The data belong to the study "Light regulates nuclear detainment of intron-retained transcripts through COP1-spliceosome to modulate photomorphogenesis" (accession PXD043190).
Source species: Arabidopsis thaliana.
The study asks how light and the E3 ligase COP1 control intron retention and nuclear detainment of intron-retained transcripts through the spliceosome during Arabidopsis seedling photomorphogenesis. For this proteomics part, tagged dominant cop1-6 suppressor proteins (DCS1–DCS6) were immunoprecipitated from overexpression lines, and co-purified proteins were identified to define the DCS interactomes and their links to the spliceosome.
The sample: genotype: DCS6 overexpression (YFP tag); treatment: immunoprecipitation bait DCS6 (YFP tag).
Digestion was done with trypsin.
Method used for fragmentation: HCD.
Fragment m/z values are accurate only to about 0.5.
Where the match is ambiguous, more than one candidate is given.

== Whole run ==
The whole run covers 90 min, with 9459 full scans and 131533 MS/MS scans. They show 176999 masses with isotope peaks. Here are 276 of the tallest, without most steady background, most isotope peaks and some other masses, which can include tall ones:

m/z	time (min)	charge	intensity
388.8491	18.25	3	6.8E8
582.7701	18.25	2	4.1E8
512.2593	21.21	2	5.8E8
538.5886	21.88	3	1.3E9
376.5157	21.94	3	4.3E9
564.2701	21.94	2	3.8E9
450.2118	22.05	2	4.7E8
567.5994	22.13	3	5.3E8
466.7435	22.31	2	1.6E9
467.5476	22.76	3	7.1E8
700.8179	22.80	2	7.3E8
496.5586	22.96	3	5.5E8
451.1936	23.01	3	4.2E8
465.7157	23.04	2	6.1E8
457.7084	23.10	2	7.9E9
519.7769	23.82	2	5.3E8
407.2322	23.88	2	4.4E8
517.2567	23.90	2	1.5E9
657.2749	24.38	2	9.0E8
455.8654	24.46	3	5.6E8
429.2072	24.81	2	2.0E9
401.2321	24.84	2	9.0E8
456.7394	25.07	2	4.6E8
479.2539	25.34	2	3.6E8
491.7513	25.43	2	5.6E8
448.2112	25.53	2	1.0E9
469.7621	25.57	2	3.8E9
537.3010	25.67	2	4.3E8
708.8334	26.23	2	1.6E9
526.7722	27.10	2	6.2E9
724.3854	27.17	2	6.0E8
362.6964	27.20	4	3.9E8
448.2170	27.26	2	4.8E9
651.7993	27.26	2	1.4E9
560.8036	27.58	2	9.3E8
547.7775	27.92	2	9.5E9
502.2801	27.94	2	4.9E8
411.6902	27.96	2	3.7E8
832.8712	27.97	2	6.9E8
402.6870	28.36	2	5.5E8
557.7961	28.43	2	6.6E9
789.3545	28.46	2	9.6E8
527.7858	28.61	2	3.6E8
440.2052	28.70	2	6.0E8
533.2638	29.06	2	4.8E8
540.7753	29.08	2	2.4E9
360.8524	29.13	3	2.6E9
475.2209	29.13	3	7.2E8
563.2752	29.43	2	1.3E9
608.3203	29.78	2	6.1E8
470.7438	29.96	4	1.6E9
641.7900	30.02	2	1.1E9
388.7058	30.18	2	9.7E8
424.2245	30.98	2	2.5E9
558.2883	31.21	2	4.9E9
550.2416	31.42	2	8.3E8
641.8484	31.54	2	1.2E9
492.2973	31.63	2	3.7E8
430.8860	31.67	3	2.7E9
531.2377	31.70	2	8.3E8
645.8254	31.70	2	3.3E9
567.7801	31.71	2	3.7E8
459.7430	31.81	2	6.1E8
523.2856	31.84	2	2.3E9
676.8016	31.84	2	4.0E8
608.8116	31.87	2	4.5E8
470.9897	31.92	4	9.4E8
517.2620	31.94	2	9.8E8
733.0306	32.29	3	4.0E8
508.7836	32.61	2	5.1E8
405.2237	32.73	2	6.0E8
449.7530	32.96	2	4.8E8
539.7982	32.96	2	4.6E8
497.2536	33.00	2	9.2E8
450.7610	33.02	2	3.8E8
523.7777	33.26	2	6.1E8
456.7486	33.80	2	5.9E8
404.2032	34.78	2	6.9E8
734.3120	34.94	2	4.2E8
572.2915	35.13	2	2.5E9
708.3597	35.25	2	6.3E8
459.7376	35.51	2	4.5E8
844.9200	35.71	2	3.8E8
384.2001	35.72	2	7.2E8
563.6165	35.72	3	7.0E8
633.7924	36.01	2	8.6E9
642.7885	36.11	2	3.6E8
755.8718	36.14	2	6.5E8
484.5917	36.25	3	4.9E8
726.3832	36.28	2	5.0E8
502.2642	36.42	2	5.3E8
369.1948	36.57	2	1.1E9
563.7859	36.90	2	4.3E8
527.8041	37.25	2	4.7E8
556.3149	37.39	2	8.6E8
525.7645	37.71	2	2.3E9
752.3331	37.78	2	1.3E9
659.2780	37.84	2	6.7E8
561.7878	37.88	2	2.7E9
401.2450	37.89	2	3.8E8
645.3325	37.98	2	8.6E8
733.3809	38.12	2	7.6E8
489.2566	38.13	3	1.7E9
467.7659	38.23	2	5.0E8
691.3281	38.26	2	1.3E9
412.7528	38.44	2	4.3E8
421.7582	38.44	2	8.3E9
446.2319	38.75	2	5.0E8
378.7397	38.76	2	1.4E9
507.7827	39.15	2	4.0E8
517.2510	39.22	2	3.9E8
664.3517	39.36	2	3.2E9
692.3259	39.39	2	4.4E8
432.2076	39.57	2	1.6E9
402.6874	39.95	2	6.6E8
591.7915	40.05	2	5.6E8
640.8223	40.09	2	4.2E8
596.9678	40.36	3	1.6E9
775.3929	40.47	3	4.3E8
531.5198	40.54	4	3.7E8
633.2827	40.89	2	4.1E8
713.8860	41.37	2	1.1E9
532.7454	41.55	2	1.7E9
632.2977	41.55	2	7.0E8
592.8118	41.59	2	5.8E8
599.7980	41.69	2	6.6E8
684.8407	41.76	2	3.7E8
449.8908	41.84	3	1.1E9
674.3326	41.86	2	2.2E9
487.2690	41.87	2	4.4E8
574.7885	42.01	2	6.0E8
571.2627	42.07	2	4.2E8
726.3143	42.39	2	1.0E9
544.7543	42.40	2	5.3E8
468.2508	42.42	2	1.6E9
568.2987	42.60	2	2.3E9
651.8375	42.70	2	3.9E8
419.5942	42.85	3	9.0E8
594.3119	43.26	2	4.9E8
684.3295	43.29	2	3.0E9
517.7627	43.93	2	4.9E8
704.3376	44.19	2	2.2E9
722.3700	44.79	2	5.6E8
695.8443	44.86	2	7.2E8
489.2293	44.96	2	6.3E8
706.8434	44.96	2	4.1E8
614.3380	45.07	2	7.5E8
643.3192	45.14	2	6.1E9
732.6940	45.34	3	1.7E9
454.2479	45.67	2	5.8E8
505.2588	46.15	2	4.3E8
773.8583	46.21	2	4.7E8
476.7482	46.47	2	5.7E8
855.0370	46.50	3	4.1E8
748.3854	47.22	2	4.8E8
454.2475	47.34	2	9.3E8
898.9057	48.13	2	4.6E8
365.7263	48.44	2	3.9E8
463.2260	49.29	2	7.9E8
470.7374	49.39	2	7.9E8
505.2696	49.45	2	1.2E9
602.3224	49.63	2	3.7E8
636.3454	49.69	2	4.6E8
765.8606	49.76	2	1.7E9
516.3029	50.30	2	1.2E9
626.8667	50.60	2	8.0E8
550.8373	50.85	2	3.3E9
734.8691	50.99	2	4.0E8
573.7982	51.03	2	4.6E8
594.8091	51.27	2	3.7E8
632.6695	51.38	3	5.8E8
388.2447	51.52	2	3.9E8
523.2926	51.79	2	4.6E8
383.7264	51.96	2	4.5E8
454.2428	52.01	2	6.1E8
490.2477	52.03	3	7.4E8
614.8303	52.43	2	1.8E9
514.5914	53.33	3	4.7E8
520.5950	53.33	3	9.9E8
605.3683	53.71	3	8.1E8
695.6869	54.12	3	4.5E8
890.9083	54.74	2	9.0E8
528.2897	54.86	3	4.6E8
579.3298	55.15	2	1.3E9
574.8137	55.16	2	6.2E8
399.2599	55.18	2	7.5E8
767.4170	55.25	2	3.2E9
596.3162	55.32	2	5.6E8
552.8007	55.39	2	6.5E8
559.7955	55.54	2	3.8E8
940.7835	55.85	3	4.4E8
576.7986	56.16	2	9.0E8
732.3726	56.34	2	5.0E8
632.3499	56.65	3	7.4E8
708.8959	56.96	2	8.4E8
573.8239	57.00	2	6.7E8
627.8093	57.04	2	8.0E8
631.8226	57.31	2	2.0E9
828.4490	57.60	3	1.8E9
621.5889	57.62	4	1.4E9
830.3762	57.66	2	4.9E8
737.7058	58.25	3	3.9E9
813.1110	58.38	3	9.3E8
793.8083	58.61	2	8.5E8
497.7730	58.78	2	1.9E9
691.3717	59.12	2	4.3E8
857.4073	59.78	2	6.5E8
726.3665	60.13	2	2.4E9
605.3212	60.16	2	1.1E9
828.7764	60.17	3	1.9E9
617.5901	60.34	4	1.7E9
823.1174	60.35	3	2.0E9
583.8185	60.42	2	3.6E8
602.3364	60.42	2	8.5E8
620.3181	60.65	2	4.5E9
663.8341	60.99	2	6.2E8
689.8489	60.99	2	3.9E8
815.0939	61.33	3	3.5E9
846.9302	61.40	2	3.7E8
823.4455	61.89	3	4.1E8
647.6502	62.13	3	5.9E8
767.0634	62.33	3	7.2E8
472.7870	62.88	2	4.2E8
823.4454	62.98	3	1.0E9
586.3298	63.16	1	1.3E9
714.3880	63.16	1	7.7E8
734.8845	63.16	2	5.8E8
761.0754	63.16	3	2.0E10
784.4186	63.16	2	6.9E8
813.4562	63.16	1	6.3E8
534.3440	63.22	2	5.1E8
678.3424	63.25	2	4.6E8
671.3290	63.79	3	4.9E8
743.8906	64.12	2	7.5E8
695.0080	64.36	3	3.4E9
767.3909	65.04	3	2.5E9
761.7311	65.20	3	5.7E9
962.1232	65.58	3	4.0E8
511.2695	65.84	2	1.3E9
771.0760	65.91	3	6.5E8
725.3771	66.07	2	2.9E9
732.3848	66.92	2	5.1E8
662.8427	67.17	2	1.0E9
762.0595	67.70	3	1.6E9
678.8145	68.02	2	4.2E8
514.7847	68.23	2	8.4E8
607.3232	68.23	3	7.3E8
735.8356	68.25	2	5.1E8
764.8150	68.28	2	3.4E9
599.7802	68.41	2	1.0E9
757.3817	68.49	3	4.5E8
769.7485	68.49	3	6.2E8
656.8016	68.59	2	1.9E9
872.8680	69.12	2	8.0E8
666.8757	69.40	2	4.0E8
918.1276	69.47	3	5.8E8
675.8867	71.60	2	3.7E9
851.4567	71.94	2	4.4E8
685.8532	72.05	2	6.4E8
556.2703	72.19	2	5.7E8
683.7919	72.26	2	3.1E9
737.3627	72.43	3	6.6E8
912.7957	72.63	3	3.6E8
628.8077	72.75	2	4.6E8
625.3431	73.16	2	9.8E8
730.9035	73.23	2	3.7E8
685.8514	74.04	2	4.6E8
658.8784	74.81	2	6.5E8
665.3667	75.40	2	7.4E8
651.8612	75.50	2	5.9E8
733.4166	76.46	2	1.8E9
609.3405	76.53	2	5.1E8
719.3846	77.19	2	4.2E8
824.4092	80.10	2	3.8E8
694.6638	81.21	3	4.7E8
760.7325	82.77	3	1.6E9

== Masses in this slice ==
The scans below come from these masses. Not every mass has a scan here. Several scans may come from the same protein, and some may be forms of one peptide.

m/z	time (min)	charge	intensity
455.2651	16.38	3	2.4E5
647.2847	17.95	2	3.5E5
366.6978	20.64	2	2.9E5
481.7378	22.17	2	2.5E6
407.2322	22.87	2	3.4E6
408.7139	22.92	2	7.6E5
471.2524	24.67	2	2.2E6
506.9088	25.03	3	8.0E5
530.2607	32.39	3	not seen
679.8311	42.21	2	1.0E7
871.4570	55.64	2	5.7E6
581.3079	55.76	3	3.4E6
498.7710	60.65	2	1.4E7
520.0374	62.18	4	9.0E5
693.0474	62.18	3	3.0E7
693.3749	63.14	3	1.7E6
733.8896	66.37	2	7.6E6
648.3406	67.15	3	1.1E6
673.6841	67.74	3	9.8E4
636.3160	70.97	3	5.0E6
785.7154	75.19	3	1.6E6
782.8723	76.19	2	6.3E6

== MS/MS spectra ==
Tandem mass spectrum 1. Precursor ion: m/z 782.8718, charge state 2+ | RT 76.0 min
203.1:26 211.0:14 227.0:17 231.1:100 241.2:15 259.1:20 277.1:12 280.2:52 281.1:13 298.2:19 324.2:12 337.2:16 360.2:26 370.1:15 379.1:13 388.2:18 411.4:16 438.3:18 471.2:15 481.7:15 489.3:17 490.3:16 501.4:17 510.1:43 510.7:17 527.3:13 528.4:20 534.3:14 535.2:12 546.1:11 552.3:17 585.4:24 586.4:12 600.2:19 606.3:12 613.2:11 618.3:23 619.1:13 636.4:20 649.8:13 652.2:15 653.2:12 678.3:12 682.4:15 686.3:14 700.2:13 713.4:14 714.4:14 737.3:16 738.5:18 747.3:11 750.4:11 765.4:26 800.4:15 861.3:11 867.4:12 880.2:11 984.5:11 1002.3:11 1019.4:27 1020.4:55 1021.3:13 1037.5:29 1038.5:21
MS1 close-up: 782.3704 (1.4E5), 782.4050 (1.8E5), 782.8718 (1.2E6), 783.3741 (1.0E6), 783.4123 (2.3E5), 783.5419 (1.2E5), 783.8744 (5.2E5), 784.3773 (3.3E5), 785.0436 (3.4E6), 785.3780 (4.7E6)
Marked peaks: 528.4 -> y5, 585.4 -> y6, 686.3 -> y7, 800.4 -> y8, 360.2 -> b3, 489.3 -> b4, 618.3 -> b5, 765.4 -> b6, 1037.5 -> b9, 471.2 -> b4-H2O, 600.2 -> b5-H2O, 747.3 -> b6-H2O, 861.3 -> b7-H2O, 1019.4 -> b9-H2O, 1020.4 -> b9-NH3, 203.1 -> a2, 737.3 -> a6, 231.1 -> b2 or y2, 586.4 -> y6 isotope, 1021.3 -> b9-NH3 isotope, 1038.5 -> b9 isotope
Call: TEEEEFNTGPLSVL (confident, 99%)
From: snRNP core protein D2 (C24_LOCUS16545, A0A5S9XN75)

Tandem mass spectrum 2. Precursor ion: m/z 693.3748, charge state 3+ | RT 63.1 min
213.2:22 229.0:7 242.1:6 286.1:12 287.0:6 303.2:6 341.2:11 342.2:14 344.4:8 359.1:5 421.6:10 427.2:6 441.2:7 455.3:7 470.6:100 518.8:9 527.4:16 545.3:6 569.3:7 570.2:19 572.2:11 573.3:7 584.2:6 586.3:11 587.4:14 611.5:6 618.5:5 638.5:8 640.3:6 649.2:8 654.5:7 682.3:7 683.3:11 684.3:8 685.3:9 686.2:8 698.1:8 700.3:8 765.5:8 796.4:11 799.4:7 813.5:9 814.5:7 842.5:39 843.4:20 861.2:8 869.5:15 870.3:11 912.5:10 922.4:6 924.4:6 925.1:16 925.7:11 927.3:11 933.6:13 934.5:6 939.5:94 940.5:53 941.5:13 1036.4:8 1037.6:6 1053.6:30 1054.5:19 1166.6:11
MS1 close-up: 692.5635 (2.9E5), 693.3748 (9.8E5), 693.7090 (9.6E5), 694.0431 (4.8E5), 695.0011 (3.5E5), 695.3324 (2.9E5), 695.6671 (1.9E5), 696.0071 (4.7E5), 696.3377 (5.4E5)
Marked peaks: 303.2 -> y2, 545.3 -> y4, 842.5 -> y7, 939.5 -> y8, 470.6 -> y8^2+, 1053.6 -> y9, 527.4 -> y9^2+, 1166.6 -> y10, 640.3 -> y11^2+, 698.1 -> y12^2+, 869.5 -> y15^2+, 933.6 -> y16^2+, 213.2 -> b2, 341.2 -> b3, 799.4 -> b7, 912.5 -> b8, 570.2 -> b10^2+, 922.4 -> y8-NH3, 843.4 -> y7 isotope, 940.5 -> y8 isotope, 1054.5 -> y9 isotope
Call: VLQN[+0.9840]DIDLLNPPAELEKR (leaning, 70%); or VLQ[+0.9840]NDIDLLNPPAELEKR (doubtful, 10%)
From: Small ribosomal subunit protein eS27z (RPS27A, O64650) (or a close relative), if the peptide is right

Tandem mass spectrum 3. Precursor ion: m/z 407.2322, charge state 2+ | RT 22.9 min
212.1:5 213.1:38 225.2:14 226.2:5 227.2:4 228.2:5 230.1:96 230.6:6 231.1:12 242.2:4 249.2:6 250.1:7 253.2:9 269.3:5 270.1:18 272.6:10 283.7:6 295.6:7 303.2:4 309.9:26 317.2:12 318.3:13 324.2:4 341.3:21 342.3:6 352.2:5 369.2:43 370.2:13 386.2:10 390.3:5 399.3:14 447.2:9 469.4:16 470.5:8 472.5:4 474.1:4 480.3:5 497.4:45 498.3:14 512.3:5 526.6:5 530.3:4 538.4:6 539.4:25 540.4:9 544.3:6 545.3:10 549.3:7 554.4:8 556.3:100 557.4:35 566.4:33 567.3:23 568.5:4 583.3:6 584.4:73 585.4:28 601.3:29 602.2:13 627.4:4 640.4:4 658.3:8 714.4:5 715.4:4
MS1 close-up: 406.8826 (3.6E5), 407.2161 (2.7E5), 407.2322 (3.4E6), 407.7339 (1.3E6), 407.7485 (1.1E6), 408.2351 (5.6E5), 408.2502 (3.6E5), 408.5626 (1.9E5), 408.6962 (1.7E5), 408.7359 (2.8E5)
Marked peaks: 230.1 -> y2, 317.2 -> y3, 544.3 -> y5, 270.1 -> b2, 369.2 -> b3, 497.4 -> b4, 584.4 -> b5, 212.1 -> y2-H2O, 640.4 -> y6-NH3, 253.2 -> b2-NH3, 352.2 -> b3-NH3, 480.3 -> b4-NH3, 566.4 -> b5-H2O, 242.2 -> a2, 341.3 -> a3, 370.2 -> b3 isotope, 498.3 -> b4 isotope, 585.4 -> b5 isotope
Call: RLVQSPN (confident, 98%)
From: Small ribosomal subunit protein eS27z (RPS27A, O64650) (or a close relative)

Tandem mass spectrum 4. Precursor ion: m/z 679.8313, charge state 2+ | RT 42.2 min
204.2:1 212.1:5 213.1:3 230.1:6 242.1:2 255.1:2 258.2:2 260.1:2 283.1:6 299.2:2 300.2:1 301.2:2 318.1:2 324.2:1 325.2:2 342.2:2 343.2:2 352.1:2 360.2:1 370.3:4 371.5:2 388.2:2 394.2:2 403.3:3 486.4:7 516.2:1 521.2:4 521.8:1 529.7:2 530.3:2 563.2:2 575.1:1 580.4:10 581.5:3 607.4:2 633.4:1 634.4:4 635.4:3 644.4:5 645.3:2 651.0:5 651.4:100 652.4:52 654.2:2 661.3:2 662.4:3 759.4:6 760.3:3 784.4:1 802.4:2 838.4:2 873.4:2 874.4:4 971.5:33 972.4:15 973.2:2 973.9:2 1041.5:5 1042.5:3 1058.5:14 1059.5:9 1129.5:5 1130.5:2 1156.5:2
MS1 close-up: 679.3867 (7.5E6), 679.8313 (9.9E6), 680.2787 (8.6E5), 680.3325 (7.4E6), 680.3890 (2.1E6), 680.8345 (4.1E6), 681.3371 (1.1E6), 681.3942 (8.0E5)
Marked peaks: 403.3 -> y3, 644.4 -> y5, 759.4 -> y6, 874.4 -> y7, 971.5 -> y8, 486.4 -> y8^2+, 1058.5 -> y9, 1129.5 -> y10, 651.4 -> y12^2+, 230.1 -> b3, 1041.5 -> y9-NH3, 212.1 -> b3-H2O, 283.1 -> b4-H2O, 370.3 -> b5-H2O, 645.3 -> y5 isotope, 760.3 -> y6 isotope, 972.4 -> y8 isotope, 1042.5 -> y9-NH3 isotope, 1059.5 -> y9 isotope, 1130.5 -> y10 isotope
Call: GATASPDDQLRID (confident, 99%)
From: Probable plastid-lipid-associated protein 4, chloroplastic (PAP4, Q9LU85)

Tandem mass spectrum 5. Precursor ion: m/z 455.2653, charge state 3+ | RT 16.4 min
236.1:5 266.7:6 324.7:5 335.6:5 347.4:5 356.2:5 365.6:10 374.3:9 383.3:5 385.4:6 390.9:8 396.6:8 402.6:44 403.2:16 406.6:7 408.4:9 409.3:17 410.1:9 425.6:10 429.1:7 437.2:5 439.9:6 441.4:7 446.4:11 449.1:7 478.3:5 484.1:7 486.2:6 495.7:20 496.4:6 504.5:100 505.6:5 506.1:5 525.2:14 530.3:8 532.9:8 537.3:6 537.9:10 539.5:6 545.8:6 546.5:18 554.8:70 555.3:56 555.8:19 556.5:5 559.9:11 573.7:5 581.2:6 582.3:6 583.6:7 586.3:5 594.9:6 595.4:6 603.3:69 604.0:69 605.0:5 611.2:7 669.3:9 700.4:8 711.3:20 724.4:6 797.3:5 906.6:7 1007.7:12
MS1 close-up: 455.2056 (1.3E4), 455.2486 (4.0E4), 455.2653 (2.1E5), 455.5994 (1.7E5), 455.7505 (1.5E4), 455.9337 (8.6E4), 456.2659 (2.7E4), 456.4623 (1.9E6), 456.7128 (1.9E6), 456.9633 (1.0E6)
Marked peaks: 409.3 -> y3, 537.3 -> y4, 425.6 -> y7^2+, 906.6 -> y8, 1007.7 -> y9, 504.5 -> y9^2+, 554.8 -> y10^2+, 603.3 -> y11^2+, 402.6 -> y11^3+, 478.3 -> b10^2+, 396.6 -> y6^2+ or y11-H2O^3+
Call: SAPTTGGVK[+28.0313]KPHR (leaning, 75%); or SAPTTGGVKK[+28.0313]PHR (doubtful, 10%)
From: Histone H3.3 (HTR4, P59169) (or a close relative)

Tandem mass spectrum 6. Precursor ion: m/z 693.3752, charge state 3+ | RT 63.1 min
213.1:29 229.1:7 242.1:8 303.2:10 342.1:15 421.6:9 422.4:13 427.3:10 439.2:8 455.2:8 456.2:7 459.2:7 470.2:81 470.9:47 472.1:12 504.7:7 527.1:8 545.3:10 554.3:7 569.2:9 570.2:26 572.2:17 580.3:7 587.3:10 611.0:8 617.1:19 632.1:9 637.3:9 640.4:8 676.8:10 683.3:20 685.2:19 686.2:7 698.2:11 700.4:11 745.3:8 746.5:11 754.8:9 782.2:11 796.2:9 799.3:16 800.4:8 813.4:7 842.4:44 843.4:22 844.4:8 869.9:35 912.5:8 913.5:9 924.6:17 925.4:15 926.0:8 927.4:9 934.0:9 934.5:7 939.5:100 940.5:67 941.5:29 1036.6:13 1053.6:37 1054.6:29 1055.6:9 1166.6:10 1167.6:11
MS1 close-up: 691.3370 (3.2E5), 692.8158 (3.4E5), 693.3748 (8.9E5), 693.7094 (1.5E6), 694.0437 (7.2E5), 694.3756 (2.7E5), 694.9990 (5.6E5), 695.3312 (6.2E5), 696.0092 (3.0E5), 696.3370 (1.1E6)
Marked peaks: 303.2 -> y2, 545.3 -> y4, 745.3 -> y6, 842.4 -> y7, 939.5 -> y8, 470.2 -> y8^2+, 1053.6 -> y9, 1166.6 -> y10, 640.4 -> y11^2+, 427.3 -> y11^3+, 698.2 -> y12^2+, 754.8 -> y13^2+, 869.9 -> y15^2+, 213.1 -> b2, 799.3 -> b7, 912.5 -> b8, 570.2 -> b10^2+, 1036.6 -> y9-NH3, 924.6 -> y16-H2O^2+, 439.2 -> b4-NH3, 554.3 -> b5-NH3, 800.4 -> b7 isotope, 843.4 -> y7 isotope, 940.5 -> y8 isotope, 1054.6 -> y9 isotope
Call: VLQN[+0.9840]DIDLLNPPAELEKR (tentative, 50%); or VLQ[+0.9840]NDIDLLNPPAELEKR (doubtful, 25%)
From: Small ribosomal subunit protein eS27z (RPS27A, O64650) (or a close relative), if the peptide is right

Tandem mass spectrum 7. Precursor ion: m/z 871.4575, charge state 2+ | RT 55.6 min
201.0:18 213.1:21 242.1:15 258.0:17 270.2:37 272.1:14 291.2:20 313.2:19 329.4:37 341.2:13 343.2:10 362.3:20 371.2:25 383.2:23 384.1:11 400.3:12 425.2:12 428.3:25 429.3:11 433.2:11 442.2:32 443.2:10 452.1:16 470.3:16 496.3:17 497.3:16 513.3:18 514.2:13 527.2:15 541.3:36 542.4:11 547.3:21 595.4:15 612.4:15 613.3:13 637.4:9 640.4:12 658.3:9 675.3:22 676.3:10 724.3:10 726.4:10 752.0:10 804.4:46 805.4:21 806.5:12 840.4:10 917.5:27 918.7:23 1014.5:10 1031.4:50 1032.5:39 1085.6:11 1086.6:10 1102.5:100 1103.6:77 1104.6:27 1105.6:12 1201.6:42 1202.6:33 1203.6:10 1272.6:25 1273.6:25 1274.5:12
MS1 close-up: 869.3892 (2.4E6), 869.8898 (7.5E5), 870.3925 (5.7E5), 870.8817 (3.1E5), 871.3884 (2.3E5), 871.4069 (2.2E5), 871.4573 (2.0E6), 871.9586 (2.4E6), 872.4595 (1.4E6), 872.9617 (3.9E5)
Marked peaks: 291.2 -> y3, 362.3 -> y4, 433.2 -> y5, 547.3 -> y6, 675.3 -> y7, 804.4 -> y8, 917.5 -> y9, 1031.4 -> y10, 1102.5 -> y11, 1201.6 -> y12, 1272.6 -> y13, 213.1 -> b2, 270.2 -> b3, 341.2 -> b4, 470.3 -> b5, 541.3 -> b6, 640.4 -> b7, 658.3 -> y7-NH3, 1014.5 -> y10-NH3, 242.1 -> a3, 313.2 -> a4, 442.2 -> a5, 513.3 -> a6, 612.4 -> a7, 542.4 -> b6 isotope, 676.3 -> y7 isotope, 805.4 -> y8 isotope, 1032.5 -> y10 isotope, 1103.6 -> y11 isotope, 1202.6 -> y12 isotope
Call: VLGAEAVANLEQNAAGSK (confident, 99%)
From: G-box-binding factor 1 (GBF1, P42774)

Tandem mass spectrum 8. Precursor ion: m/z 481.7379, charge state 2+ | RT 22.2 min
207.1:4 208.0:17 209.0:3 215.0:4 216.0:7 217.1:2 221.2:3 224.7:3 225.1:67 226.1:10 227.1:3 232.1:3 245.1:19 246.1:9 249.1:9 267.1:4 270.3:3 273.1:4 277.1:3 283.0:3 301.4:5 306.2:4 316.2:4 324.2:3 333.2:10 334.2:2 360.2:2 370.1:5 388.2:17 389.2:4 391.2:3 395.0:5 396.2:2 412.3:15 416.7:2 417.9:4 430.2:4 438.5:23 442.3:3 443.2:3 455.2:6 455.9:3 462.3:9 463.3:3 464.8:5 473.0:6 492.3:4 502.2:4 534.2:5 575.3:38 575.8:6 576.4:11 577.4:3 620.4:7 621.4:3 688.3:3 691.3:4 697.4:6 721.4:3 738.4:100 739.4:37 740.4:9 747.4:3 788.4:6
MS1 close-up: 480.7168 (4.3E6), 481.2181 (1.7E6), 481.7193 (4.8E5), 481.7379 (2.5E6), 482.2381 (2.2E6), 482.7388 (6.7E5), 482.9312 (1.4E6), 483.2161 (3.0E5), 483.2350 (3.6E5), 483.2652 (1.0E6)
Marked peaks: 232.1 -> y2, 333.2 -> y3, 462.3 -> y4, 575.3 -> y5, 738.4 -> y6, 438.5 -> y7^2+, 225.1 -> b2, 388.2 -> b3, 788.4 -> b7, 316.2 -> y3-NH3, 721.4 -> y6-NH3, 207.1 -> b2-H2O, 360.2 -> a3, 389.2 -> b3 isotope, 463.3 -> y4 isotope, 739.4 -> y6 isotope
Call: SHYLETGR (confident, 99%)
From: Eukaryotic translation initiation factor 3 subunit K (TIF3K1, Q9SZA3)

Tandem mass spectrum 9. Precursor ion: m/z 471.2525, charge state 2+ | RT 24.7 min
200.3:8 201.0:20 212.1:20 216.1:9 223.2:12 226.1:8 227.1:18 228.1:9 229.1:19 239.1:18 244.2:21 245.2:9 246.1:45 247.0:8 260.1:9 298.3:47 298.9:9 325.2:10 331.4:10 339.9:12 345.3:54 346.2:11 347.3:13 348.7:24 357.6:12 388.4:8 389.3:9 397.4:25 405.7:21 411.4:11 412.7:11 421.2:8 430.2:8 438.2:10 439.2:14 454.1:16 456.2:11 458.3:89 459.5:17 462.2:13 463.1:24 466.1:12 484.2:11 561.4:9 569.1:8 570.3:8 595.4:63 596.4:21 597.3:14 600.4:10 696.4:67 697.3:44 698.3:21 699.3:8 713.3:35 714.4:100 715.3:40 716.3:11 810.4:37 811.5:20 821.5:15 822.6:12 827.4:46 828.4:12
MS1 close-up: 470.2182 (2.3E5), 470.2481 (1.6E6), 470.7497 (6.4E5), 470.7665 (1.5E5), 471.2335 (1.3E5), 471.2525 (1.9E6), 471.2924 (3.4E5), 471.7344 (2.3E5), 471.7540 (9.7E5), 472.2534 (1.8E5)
Marked peaks: 345.3 -> y3, 458.3 -> y4, 595.4 -> y5, 298.3 -> y5^2+, 696.4 -> y6, 810.4 -> y7, 405.7 -> y7^2+, 347.3 -> b3, 484.2 -> b4, 229.1 -> b2-NH3, 466.1 -> b4-H2O, 246.1 -> b2 or y2, 348.7 -> y6^2+ or b6^2+, 459.5 -> y4 isotope, 596.4 -> y5 isotope, 811.5 -> y7 isotope
Call: MNTHIVAR (confident, 99%)
From: Eukaryotic translation initiation factor 3 subunit K (TIF3K1, Q9SZA3)

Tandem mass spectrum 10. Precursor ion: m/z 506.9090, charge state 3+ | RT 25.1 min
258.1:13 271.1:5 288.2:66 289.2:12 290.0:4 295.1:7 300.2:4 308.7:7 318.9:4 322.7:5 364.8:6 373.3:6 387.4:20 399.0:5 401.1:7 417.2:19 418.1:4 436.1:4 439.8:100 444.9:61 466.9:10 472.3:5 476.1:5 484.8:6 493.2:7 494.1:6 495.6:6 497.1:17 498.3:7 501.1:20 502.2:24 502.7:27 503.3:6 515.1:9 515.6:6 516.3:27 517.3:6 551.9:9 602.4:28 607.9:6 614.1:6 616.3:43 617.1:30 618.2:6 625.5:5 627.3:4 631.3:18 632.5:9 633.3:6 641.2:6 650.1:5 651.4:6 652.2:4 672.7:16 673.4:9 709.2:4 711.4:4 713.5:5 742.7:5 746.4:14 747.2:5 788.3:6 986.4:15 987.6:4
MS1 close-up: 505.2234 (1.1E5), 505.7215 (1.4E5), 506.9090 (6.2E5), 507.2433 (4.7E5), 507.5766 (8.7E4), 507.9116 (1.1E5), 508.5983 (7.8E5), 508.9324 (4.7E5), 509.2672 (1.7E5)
Marked peaks: 288.2 -> y2, 417.2 -> y3, 516.3 -> y4, 631.3 -> y5, 746.4 -> y6, 439.8 -> y10^3+, 515.1 -> b4, 258.1 -> b4^2+, 322.7 -> b5^2+, 387.4 -> b6^2+, 444.9 -> b7^2+, 502.2 -> b8^2+, 551.9 -> b9^2+, 616.3 -> b10^2+, 672.7 -> b11^2+, 627.3 -> b5-NH3, 986.4 -> y8-H2O or b8-NH3, 501.1 -> prec-H2O^3+, 418.1 -> y3 isotope, 517.3 -> y4 isotope, 632.5 -> y5 isotope
Call: SDRREEDDVELR (confident, 99%)
From: ABC transporter G family member 34 (ABCG34, Q7PC87)

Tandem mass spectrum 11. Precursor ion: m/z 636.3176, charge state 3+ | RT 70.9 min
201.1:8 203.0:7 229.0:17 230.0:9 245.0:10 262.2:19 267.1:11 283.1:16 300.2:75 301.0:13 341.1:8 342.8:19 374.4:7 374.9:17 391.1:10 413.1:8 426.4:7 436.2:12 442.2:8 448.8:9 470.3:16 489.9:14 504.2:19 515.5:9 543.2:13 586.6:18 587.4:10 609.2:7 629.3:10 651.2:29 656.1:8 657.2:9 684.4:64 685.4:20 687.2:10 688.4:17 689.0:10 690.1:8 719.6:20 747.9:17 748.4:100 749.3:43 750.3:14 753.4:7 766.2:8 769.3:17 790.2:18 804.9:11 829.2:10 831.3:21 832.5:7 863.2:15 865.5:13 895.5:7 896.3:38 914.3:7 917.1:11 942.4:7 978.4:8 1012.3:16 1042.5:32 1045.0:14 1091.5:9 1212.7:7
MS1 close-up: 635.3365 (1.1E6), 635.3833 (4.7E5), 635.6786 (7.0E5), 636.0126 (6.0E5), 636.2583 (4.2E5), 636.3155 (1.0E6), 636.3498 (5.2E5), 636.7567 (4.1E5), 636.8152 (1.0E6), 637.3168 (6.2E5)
Marked peaks: 262.2 -> y2, 391.1 -> y3, 504.2 -> y4, 651.2 -> y5, 748.4 -> y6, 374.9 -> y6^2+, 895.5 -> y7, 1042.5 -> y8, 1212.7 -> y10, 719.6 -> y12^2+, 747.9 -> y13^2+, 300.2 -> b3, 413.1 -> b4, 470.3 -> b5, 865.5 -> b9, 629.3 -> b12^2+, 749.3 -> y6 isotope
Call: ALDLGPQGIM[+15.9949]FPM[+15.9949]IESR (confident, 99%)
From: hypothetical protein (AT9943_LOCUS15222, A0A7G2EZJ7)

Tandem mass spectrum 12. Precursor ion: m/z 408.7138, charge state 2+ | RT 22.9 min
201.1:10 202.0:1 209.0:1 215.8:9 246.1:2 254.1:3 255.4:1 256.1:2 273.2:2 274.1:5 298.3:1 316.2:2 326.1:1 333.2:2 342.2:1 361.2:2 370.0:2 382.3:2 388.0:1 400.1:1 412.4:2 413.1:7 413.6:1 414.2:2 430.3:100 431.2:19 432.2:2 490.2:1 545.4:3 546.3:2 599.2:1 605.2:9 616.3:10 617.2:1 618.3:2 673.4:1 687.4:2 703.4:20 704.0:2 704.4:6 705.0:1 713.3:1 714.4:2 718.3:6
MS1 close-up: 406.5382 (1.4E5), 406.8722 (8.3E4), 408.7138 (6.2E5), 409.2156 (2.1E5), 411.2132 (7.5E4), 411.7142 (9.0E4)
Marked peaks: 246.1 -> y2, 333.2 -> y3, 430.3 -> y4, 215.8 -> y4^2+, 545.4 -> y5, 616.3 -> y6, 703.4 -> y7, 201.1 -> b2, 254.1 -> b3-H2O, 431.2 -> y4 isotope, 617.2 -> y6 isotope
Call: LSADPSAR (confident, 99%)
From: DEAD-box ATP-dependent RNA helicase 28 (RH28, Q9ZRZ8)

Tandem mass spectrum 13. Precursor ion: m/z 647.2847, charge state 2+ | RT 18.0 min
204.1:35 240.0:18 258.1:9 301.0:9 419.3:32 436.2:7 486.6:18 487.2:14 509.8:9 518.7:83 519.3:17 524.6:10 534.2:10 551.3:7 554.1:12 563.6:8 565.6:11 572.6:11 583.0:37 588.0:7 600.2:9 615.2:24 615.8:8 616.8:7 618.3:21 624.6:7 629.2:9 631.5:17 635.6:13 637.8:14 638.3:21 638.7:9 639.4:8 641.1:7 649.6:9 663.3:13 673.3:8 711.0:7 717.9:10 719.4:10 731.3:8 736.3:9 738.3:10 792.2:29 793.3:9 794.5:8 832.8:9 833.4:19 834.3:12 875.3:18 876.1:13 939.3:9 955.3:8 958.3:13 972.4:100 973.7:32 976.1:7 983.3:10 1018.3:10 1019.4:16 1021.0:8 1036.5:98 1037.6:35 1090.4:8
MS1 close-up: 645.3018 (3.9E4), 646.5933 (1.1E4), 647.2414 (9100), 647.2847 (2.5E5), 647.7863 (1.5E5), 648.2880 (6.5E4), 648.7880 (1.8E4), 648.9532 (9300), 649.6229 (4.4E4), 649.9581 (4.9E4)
Marked peaks: 204.1 -> y2, 419.3 -> y4, 534.2 -> y5, 663.3 -> y6, 792.2 -> y7, 939.3 -> y8, 1036.5 -> y9, 518.7 -> y9^2+, 583.0 -> y10^2+, 258.1 -> b2, 631.5 -> b5, 875.3 -> b7, 1090.4 -> b9, 301.0 -> y3-NH3, 1019.4 -> y9-NH3, 240.0 -> b2-H2O, 958.3 -> b8-H2O, 638.3 -> prec-H2O^2+, 793.3 -> y7 isotope, 1037.6 -> y9 isotope
Call: [+42.0106]-SKPM[+15.9949]EEDTNGK (confident, 99%)
From: snRNP core protein D2 (C24_LOCUS16545, A0A5S9XN75)

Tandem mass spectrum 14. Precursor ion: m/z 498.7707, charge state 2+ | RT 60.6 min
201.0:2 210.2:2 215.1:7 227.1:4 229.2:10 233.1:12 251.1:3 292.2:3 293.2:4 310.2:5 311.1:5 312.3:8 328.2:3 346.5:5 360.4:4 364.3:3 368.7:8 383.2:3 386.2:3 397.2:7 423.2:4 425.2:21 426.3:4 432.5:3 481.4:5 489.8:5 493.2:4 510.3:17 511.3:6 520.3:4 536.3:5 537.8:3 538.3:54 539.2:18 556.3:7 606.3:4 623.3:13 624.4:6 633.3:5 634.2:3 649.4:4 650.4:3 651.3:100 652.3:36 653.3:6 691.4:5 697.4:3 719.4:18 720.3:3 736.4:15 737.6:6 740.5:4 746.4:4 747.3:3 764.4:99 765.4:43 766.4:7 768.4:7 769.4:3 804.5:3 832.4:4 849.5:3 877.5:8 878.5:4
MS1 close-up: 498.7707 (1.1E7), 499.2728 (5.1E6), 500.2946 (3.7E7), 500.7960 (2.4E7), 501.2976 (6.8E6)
Marked peaks: 233.1 -> y2, 768.4 -> y7, 229.2 -> b2, 538.3 -> b5, 651.3 -> b6, 764.4 -> b7, 877.5 -> b8, 215.1 -> y2-H2O, 328.2 -> y3-H2O, 520.3 -> b5-H2O, 633.3 -> b6-H2O, 746.4 -> b7-H2O, 201.0 -> a2, 510.3 -> a5, 623.3 -> a6, 736.4 -> a7, 849.5 -> a8, 539.2 -> b5 isotope, 652.3 -> b6 isotope, 765.4 -> b7 isotope, 769.4 -> y7 isotope, 878.5 -> b8 isotope
Call: LDDHGLIIT (confident, 99%)
From: RNA-directed DNA polymerase (AXX17_At2g07550, A0A178VYS2)

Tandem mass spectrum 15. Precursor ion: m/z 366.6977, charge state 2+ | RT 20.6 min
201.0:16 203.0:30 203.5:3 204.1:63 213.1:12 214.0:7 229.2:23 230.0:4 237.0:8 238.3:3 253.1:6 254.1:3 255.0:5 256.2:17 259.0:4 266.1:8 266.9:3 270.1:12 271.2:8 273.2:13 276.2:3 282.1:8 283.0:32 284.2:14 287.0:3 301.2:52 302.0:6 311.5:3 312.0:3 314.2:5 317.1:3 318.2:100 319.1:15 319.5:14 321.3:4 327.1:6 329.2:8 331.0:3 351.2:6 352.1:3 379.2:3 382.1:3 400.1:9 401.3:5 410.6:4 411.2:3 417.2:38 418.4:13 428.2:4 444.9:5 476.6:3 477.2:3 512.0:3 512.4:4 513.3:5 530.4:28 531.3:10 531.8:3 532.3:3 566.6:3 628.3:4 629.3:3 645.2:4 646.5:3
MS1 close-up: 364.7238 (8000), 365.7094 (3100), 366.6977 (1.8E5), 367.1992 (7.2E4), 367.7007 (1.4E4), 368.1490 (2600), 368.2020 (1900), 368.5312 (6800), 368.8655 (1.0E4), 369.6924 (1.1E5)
Marked peaks: 204.1 -> y2, 318.2 -> y3, 417.2 -> y4, 530.4 -> y5, 645.2 -> y6, 203.0 -> b2, 301.2 -> y3-NH3, 400.1 -> y4-NH3, 531.3 -> y5 isotope
Call: SDLVNGK (fairly confident, 95%)
From: Probable plastid-lipid-associated protein 4, chloroplastic (PAP4, Q9LU85)

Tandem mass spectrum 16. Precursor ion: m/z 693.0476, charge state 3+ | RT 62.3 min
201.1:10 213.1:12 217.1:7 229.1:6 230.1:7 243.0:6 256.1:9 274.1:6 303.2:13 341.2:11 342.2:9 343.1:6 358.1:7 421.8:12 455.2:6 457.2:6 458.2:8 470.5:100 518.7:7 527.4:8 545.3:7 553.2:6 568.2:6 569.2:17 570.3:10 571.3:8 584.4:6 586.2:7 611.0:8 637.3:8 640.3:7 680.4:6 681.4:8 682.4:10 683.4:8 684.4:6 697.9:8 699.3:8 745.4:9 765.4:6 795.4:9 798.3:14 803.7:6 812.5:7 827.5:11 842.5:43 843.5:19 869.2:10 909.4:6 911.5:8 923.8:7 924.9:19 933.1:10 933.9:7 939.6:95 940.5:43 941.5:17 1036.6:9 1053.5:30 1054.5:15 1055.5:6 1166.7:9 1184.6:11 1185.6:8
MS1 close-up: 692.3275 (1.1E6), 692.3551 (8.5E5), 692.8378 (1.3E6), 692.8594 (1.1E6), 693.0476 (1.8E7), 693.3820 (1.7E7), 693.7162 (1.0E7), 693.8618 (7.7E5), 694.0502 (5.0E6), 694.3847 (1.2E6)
Marked peaks: 303.2 -> y2, 545.3 -> y4, 745.4 -> y6, 842.5 -> y7, 421.8 -> y7^2+, 939.6 -> y8, 470.5 -> y8^2+, 1053.5 -> y9, 527.4 -> y9^2+, 1166.7 -> y10, 640.3 -> y11^2+, 697.9 -> y12^2+, 869.2 -> y15^2+, 933.1 -> y16^2+, 213.1 -> b2, 341.2 -> b3, 455.2 -> b4, 683.4 -> b6, 798.3 -> b7, 911.5 -> b8, 1036.6 -> y9-NH3, 553.2 -> b5-NH3, 843.5 -> y7 isotope, 940.5 -> y8 isotope, 1054.5 -> y9 isotope
Call: VLQNDIDLLNPPAELEKR (confident, 99%)
From: Small ribosomal subunit protein eS27z (RPS27A, O64650) (or a close relative)

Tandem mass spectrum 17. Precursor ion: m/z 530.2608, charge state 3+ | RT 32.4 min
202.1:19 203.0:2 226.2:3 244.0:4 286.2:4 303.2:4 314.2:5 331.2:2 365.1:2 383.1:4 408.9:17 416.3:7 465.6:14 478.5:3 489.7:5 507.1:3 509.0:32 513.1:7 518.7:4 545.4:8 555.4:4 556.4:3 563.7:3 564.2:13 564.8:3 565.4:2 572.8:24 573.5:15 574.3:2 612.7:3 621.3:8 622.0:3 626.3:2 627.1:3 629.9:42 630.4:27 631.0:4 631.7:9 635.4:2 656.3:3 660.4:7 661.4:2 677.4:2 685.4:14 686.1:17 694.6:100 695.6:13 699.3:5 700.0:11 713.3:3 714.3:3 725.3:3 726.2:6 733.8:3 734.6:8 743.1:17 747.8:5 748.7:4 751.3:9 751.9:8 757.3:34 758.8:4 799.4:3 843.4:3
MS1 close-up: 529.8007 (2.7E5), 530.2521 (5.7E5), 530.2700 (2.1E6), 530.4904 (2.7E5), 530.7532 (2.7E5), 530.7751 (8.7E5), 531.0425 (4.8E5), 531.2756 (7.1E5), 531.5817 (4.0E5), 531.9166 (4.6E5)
Marked peaks: 416.3 -> y3, 545.4 -> y4, 408.9 -> y6^2+, 509.0 -> y8^2+, 572.8 -> y9^2+, 629.9 -> y10^2+, 694.6 -> y11^2+, 751.3 -> y12^2+, 202.1 -> b2, 331.2 -> b3, 465.6 -> y7^2+ or b8^2+, 564.2 -> y9-H2O^2+ or y9-NH3^2+
Call: SNENQSLRDELQR (confident, 99%)
From: G-box-binding factor 1 (GBF1, P42774)

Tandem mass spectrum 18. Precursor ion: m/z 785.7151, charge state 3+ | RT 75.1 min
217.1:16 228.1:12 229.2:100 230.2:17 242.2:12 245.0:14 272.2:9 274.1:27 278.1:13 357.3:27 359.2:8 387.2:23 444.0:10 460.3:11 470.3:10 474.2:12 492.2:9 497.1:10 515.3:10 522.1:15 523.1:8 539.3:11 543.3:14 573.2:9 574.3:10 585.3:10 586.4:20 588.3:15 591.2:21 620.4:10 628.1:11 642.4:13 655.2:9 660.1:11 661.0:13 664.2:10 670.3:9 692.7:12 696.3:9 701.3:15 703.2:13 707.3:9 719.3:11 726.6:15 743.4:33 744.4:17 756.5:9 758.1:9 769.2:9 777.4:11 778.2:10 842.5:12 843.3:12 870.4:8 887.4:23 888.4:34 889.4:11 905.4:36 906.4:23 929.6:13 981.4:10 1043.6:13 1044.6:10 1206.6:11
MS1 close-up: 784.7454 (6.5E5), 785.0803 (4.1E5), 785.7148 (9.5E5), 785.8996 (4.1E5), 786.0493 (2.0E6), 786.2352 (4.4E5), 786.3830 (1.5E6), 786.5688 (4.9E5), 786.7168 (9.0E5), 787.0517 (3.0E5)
Marked peaks: 229.2 -> y2, 357.3 -> y3, 470.3 -> y4, 585.3 -> y5, 642.4 -> y6, 743.4 -> y7, 842.5 -> y8, 929.6 -> y9, 1043.6 -> y10, 1206.6 -> y11, 228.1 -> b2, 719.3 -> b6, 905.4 -> b7, 701.3 -> b6-H2O, 887.4 -> b7-H2O, 888.4 -> b7-NH3, 744.4 -> y7 isotope, 889.4 -> b7-NH3 isotope, 906.4 -> b7 isotope, 1044.6 -> y10 isotope
Call: VQNM[+15.9949]ETWPFYNSVTGDIKPL (confident, 99%)
From: Probable plastid-lipid-associated protein 4, chloroplastic (PAP4, Q9LU85)

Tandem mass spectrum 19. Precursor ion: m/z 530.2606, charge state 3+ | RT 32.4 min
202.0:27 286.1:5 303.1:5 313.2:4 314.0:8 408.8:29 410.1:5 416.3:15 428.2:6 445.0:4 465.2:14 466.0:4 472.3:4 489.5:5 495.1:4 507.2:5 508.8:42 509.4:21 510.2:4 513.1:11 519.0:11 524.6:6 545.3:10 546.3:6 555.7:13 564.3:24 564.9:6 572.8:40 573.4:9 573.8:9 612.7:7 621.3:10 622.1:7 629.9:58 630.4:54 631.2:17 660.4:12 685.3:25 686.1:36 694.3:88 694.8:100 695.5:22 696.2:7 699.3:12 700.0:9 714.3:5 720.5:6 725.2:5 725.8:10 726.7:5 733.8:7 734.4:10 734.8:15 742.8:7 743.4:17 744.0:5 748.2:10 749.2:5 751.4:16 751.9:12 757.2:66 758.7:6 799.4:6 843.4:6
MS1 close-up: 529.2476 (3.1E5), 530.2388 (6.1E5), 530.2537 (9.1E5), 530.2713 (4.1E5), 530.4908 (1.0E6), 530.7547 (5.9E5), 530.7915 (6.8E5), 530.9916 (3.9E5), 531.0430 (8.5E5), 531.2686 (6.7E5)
Same precursor as scan 17 and at about the same time. The peaks in common include scan 17's y3, y4, y6^2+, y8^2+, y9^2+, y10^2+, y11^2+ and y12^2+.
Marked peaks: 416.3 -> y3, 545.3 -> y4, 408.8 -> y6^2+, 508.8 -> y8^2+, 572.8 -> y9^2+, 629.9 -> y10^2+, 694.8 -> y11^2+, 751.4 -> y12^2+, 202.0 -> b2, 313.2 -> b3-H2O, 428.2 -> b4-NH3, 465.2 -> b8^2+ or y7^2+, 660.4 -> y5 or b6
Call: SNENQSLRDELQR (confident, 99%)
From: G-box-binding factor 1 (GBF1, P42774)

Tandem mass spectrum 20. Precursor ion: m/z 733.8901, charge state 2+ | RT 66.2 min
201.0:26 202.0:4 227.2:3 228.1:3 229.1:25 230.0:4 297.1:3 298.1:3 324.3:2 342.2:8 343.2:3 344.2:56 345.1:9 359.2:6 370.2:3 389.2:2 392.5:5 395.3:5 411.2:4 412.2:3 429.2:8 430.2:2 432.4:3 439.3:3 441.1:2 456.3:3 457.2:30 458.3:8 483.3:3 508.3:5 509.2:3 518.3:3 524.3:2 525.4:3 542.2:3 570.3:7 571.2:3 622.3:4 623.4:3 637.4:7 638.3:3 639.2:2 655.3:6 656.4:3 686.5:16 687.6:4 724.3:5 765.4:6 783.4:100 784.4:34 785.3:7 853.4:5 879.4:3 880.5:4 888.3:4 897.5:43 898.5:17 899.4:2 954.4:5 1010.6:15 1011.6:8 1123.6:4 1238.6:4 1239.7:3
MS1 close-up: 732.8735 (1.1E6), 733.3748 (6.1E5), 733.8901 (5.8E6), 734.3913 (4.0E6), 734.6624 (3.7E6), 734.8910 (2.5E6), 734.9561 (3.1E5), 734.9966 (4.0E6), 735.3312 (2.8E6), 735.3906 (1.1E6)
Marked peaks: 389.2 -> y3, 518.3 -> y4, 686.5 -> y6, 783.4 -> y7, 897.5 -> y8, 1010.6 -> y9, 1123.6 -> y10, 1238.6 -> y11, 229.1 -> b2, 344.2 -> b3, 457.2 -> b4, 570.3 -> b5, 765.4 -> y7-H2O, 879.4 -> y8-H2O, 880.5 -> y8-NH3, 439.3 -> b4-H2O, 201.0 -> a2, 429.2 -> a4, 542.2 -> a5, 458.3 -> b4 isotope, 571.2 -> b5 isotope, 687.6 -> y6 isotope, 784.4 -> y7 isotope, 898.5 -> y8 isotope, 1011.6 -> y9 isotope, 1239.7 -> y11 isotope
Call: DIDLLNPPAELEK (confident, 99%)
From: Small ribosomal subunit protein eS27z (RPS27A, O64650) (or a close relative)

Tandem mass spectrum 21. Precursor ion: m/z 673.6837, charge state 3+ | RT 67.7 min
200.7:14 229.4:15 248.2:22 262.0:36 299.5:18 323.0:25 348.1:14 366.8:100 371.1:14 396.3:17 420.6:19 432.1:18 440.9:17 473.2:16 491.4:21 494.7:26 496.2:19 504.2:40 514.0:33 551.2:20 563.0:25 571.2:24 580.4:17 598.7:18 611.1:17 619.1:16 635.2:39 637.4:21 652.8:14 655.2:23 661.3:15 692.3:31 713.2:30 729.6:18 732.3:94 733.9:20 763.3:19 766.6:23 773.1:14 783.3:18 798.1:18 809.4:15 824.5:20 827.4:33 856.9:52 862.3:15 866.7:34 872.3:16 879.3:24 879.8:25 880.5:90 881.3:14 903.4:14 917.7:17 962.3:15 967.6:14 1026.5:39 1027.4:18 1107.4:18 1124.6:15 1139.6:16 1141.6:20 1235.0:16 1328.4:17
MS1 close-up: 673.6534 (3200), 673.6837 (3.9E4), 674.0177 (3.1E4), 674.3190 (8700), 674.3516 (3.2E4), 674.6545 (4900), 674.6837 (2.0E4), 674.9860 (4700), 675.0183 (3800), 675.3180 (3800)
Marked peaks: 262.0 -> y2, 504.2 -> y4, 635.2 -> y5, 732.3 -> y6, 366.8 -> y6^2+, 879.3 -> y7, 1026.5 -> y8, 514.0 -> y8^2+, 1139.6 -> y9, 598.7 -> y10^2+, 299.5 -> b6^2+, 348.1 -> b7^2+, 880.5 -> b9, 440.9 -> b9^2+, 571.2 -> b11^2+, 879.8 -> b16^2+, 862.3 -> y7-NH3 or b9-H2O, 1027.4 -> y8 isotope
Call: KALDLGPQGIM[+15.9949]FPMIESR (confident, 99%)
From: hypothetical protein (AT9943_LOCUS15222, A0A7G2EZJ7)

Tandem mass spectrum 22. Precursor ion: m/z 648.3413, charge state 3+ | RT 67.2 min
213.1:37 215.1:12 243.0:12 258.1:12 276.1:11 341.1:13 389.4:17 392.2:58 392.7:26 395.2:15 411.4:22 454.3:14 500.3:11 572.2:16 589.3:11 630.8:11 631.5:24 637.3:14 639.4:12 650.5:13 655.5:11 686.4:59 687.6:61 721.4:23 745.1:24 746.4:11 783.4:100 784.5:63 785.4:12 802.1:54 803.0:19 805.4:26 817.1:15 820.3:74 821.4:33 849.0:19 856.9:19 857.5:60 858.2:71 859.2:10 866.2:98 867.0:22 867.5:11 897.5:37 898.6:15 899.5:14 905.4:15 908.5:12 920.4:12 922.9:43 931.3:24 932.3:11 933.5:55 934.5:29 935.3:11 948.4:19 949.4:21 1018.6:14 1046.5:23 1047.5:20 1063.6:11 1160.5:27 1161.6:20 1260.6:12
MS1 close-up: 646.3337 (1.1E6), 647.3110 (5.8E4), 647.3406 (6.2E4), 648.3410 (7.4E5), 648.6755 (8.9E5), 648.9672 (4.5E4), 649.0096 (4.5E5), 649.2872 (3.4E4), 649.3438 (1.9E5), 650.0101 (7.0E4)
Against scan 16, this peptide measures about 134.12 Da lighter. Recurring here: scan 16's b2 and b3. Shifted by that mass, divided by the ion's charge: scan 16's y12^2+ to 630.8 (y11^2+ here), y15^2+ to 802.1 (y14^2+ here), y16^2+ to 866.2 (y15^2+ here).
Marked peaks: 276.1 -> y2, 589.3 -> y5, 686.4 -> y6, 783.4 -> y7, 392.2 -> y7^2+, 897.5 -> y8, 1260.6 -> y11, 630.8 -> y11^2+, 687.6 -> y12^2+, 745.1 -> y13^2+, 802.1 -> y14^2+, 866.2 -> y15^2+, 922.9 -> y16^2+, 213.1 -> b2, 341.1 -> b3, 820.3 -> b7, 933.5 -> b8, 1046.5 -> b9, 1160.5 -> b10, 258.1 -> y2-H2O, 856.9 -> y15-H2O^2+, 784.5 -> y7 isotope, 821.4 -> b7 isotope, 898.6 -> y8 isotope, 934.5 -> b8 isotope, 1161.6 -> b10 isotope
Call: VLQNDIDLLNPPAELEK, carrying a sodium ion in place of a proton (+21.982 Da) at an undetermined site (fairly confident, 90%)
From: Small ribosomal subunit protein eS27z (RPS27A, O64650) (or a close relative)

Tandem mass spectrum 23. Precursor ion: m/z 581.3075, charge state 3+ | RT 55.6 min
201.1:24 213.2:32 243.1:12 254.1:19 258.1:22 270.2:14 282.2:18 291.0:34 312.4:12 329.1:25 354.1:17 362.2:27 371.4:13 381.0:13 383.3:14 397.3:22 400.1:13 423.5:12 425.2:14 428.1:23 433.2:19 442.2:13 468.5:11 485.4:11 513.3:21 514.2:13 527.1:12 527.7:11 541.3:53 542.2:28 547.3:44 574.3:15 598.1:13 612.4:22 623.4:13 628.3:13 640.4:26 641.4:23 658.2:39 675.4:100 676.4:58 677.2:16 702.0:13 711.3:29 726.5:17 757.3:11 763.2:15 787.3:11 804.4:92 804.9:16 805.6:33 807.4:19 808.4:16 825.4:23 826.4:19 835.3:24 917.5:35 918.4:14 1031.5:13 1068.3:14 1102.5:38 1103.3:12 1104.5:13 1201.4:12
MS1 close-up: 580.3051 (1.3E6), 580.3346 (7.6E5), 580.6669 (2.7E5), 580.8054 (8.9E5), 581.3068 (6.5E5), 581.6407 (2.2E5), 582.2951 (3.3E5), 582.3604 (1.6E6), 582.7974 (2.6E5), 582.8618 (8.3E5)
The same neutral mass as scan 7, in a different charge state and at about the same time. The peaks in common include scan 7's y4, y5, y6, y7, y8, y9, y10 and y11.
Marked peaks: 291.0 -> y3, 362.2 -> y4, 433.2 -> y5, 547.3 -> y6, 675.4 -> y7, 804.4 -> y8, 917.5 -> y9, 1031.5 -> y10, 1102.5 -> y11, 213.2 -> b2, 270.2 -> b3, 541.3 -> b6, 640.4 -> b7, 711.3 -> b8, 825.4 -> b9, 726.5 -> b15^2+, 807.4 -> b9-H2O, 442.2 -> a5, 513.3 -> a6, 676.4 -> y7 isotope, 918.4 -> y9 isotope
Call: VLGAEAVANLEQNAAGSK (confident, 99%)
From: G-box-binding factor 1 (GBF1, P42774)

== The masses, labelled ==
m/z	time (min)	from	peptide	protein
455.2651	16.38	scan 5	SAPTTGGVK[+28.0313]KPHR (site uncertain)	HTR4 (or a close relative)
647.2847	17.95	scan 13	[+42.0106]-SKPM[+15.9949]EEDTNGK	snRNP core protein D2 (A0A5S9XN75)
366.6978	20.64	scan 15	SDLVNGK	PAP4
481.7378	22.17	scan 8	SHYLETGR	TIF3K1
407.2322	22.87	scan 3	RLVQSPN	RPS27A (or a close relative)
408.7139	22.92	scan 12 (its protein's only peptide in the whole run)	LSADPSAR	RH28 (rests on one peptide)
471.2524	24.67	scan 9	MNTHIVAR	TIF3K1
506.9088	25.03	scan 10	SDRREEDDVELR	ABCG34
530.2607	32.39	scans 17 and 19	SNENQSLRDELQR	GBF1
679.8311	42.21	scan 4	GATASPDDQLRID	PAP4
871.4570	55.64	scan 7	VLGAEAVANLEQNAAGSK	GBF1
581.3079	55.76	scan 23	VLGAEAVANLEQNAAGSK	GBF1
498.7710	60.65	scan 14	LDDHGLIIT	RNA-directed DNA polymerase (A0A178VYS2)
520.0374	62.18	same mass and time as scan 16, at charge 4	VLQNDIDLLNPPAELEKR	RPS27A (or a close relative)
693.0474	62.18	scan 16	VLQNDIDLLNPPAELEKR	RPS27A (or a close relative)
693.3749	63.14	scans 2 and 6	VLQN[+0.9840]DIDLLNPPAELEKR (uncertain)	RPS27A (or a close relative), if the peptide is right
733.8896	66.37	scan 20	DIDLLNPPAELEK	RPS27A (or a close relative)
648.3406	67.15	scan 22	VLQNDIDLLNPPAELEK and a sodium ion in place of a proton (+21.982 Da), position not fixed by the fragments	RPS27A (or a close relative)
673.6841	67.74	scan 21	KALDLGPQGIM[+15.9949]FPMIESR	hypothetical protein (A0A7G2EZJ7)
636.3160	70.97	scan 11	ALDLGPQGIM[+15.9949]FPM[+15.9949]IESR	hypothetical protein (A0A7G2EZJ7)
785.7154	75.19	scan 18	VQNM[+15.9949]ETWPFYNSVTGDIKPL	PAP4
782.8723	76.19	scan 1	TEEEEFNTGPLSVL	snRNP core protein D2 (A0A5S9XN75)

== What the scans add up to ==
- Scans 1 and 13: 2 peptides of snRNP core protein D2 (C24_LOCUS16545, A0A5S9XN75). These scans cover residues 718-742 of its 824 residues.
- Scans 3, 16, 20 and 22: 4 peptides of Small ribosomal subunit protein eS27z (RPS27A, O64650). These scans cover residues 2-19 and 25-31 of its 84 residues. Each could also come from a close relative. Scans 2 and 6 may belong here too.
- Scans 4, 15 and 18: 3 peptides of Probable plastid-lipid-associated protein 4, chloroplastic (PAP4, Q9LU85). These scans cover residues 88-100, 118-124 and 160-179 of its 242 residues.
- Scans 7, 17, 19 and 23: 2 peptides of G-box-binding factor 1 (GBF1, P42774). These scans cover residues 258-270 and 292-309 of its 315 residues.
- Scans 8 and 9: 2 peptides of Eukaryotic translation initiation factor 3 subunit K (TIF3K1, Q9SZA3). These scans cover residues 63-70 and 108-115 of its 226 residues.
- Scans 11 and 21: 2 peptides of hypothetical protein (AT9943_LOCUS15222, A0A7G2EZJ7). These scans cover residues 156-173 of its 358 residues.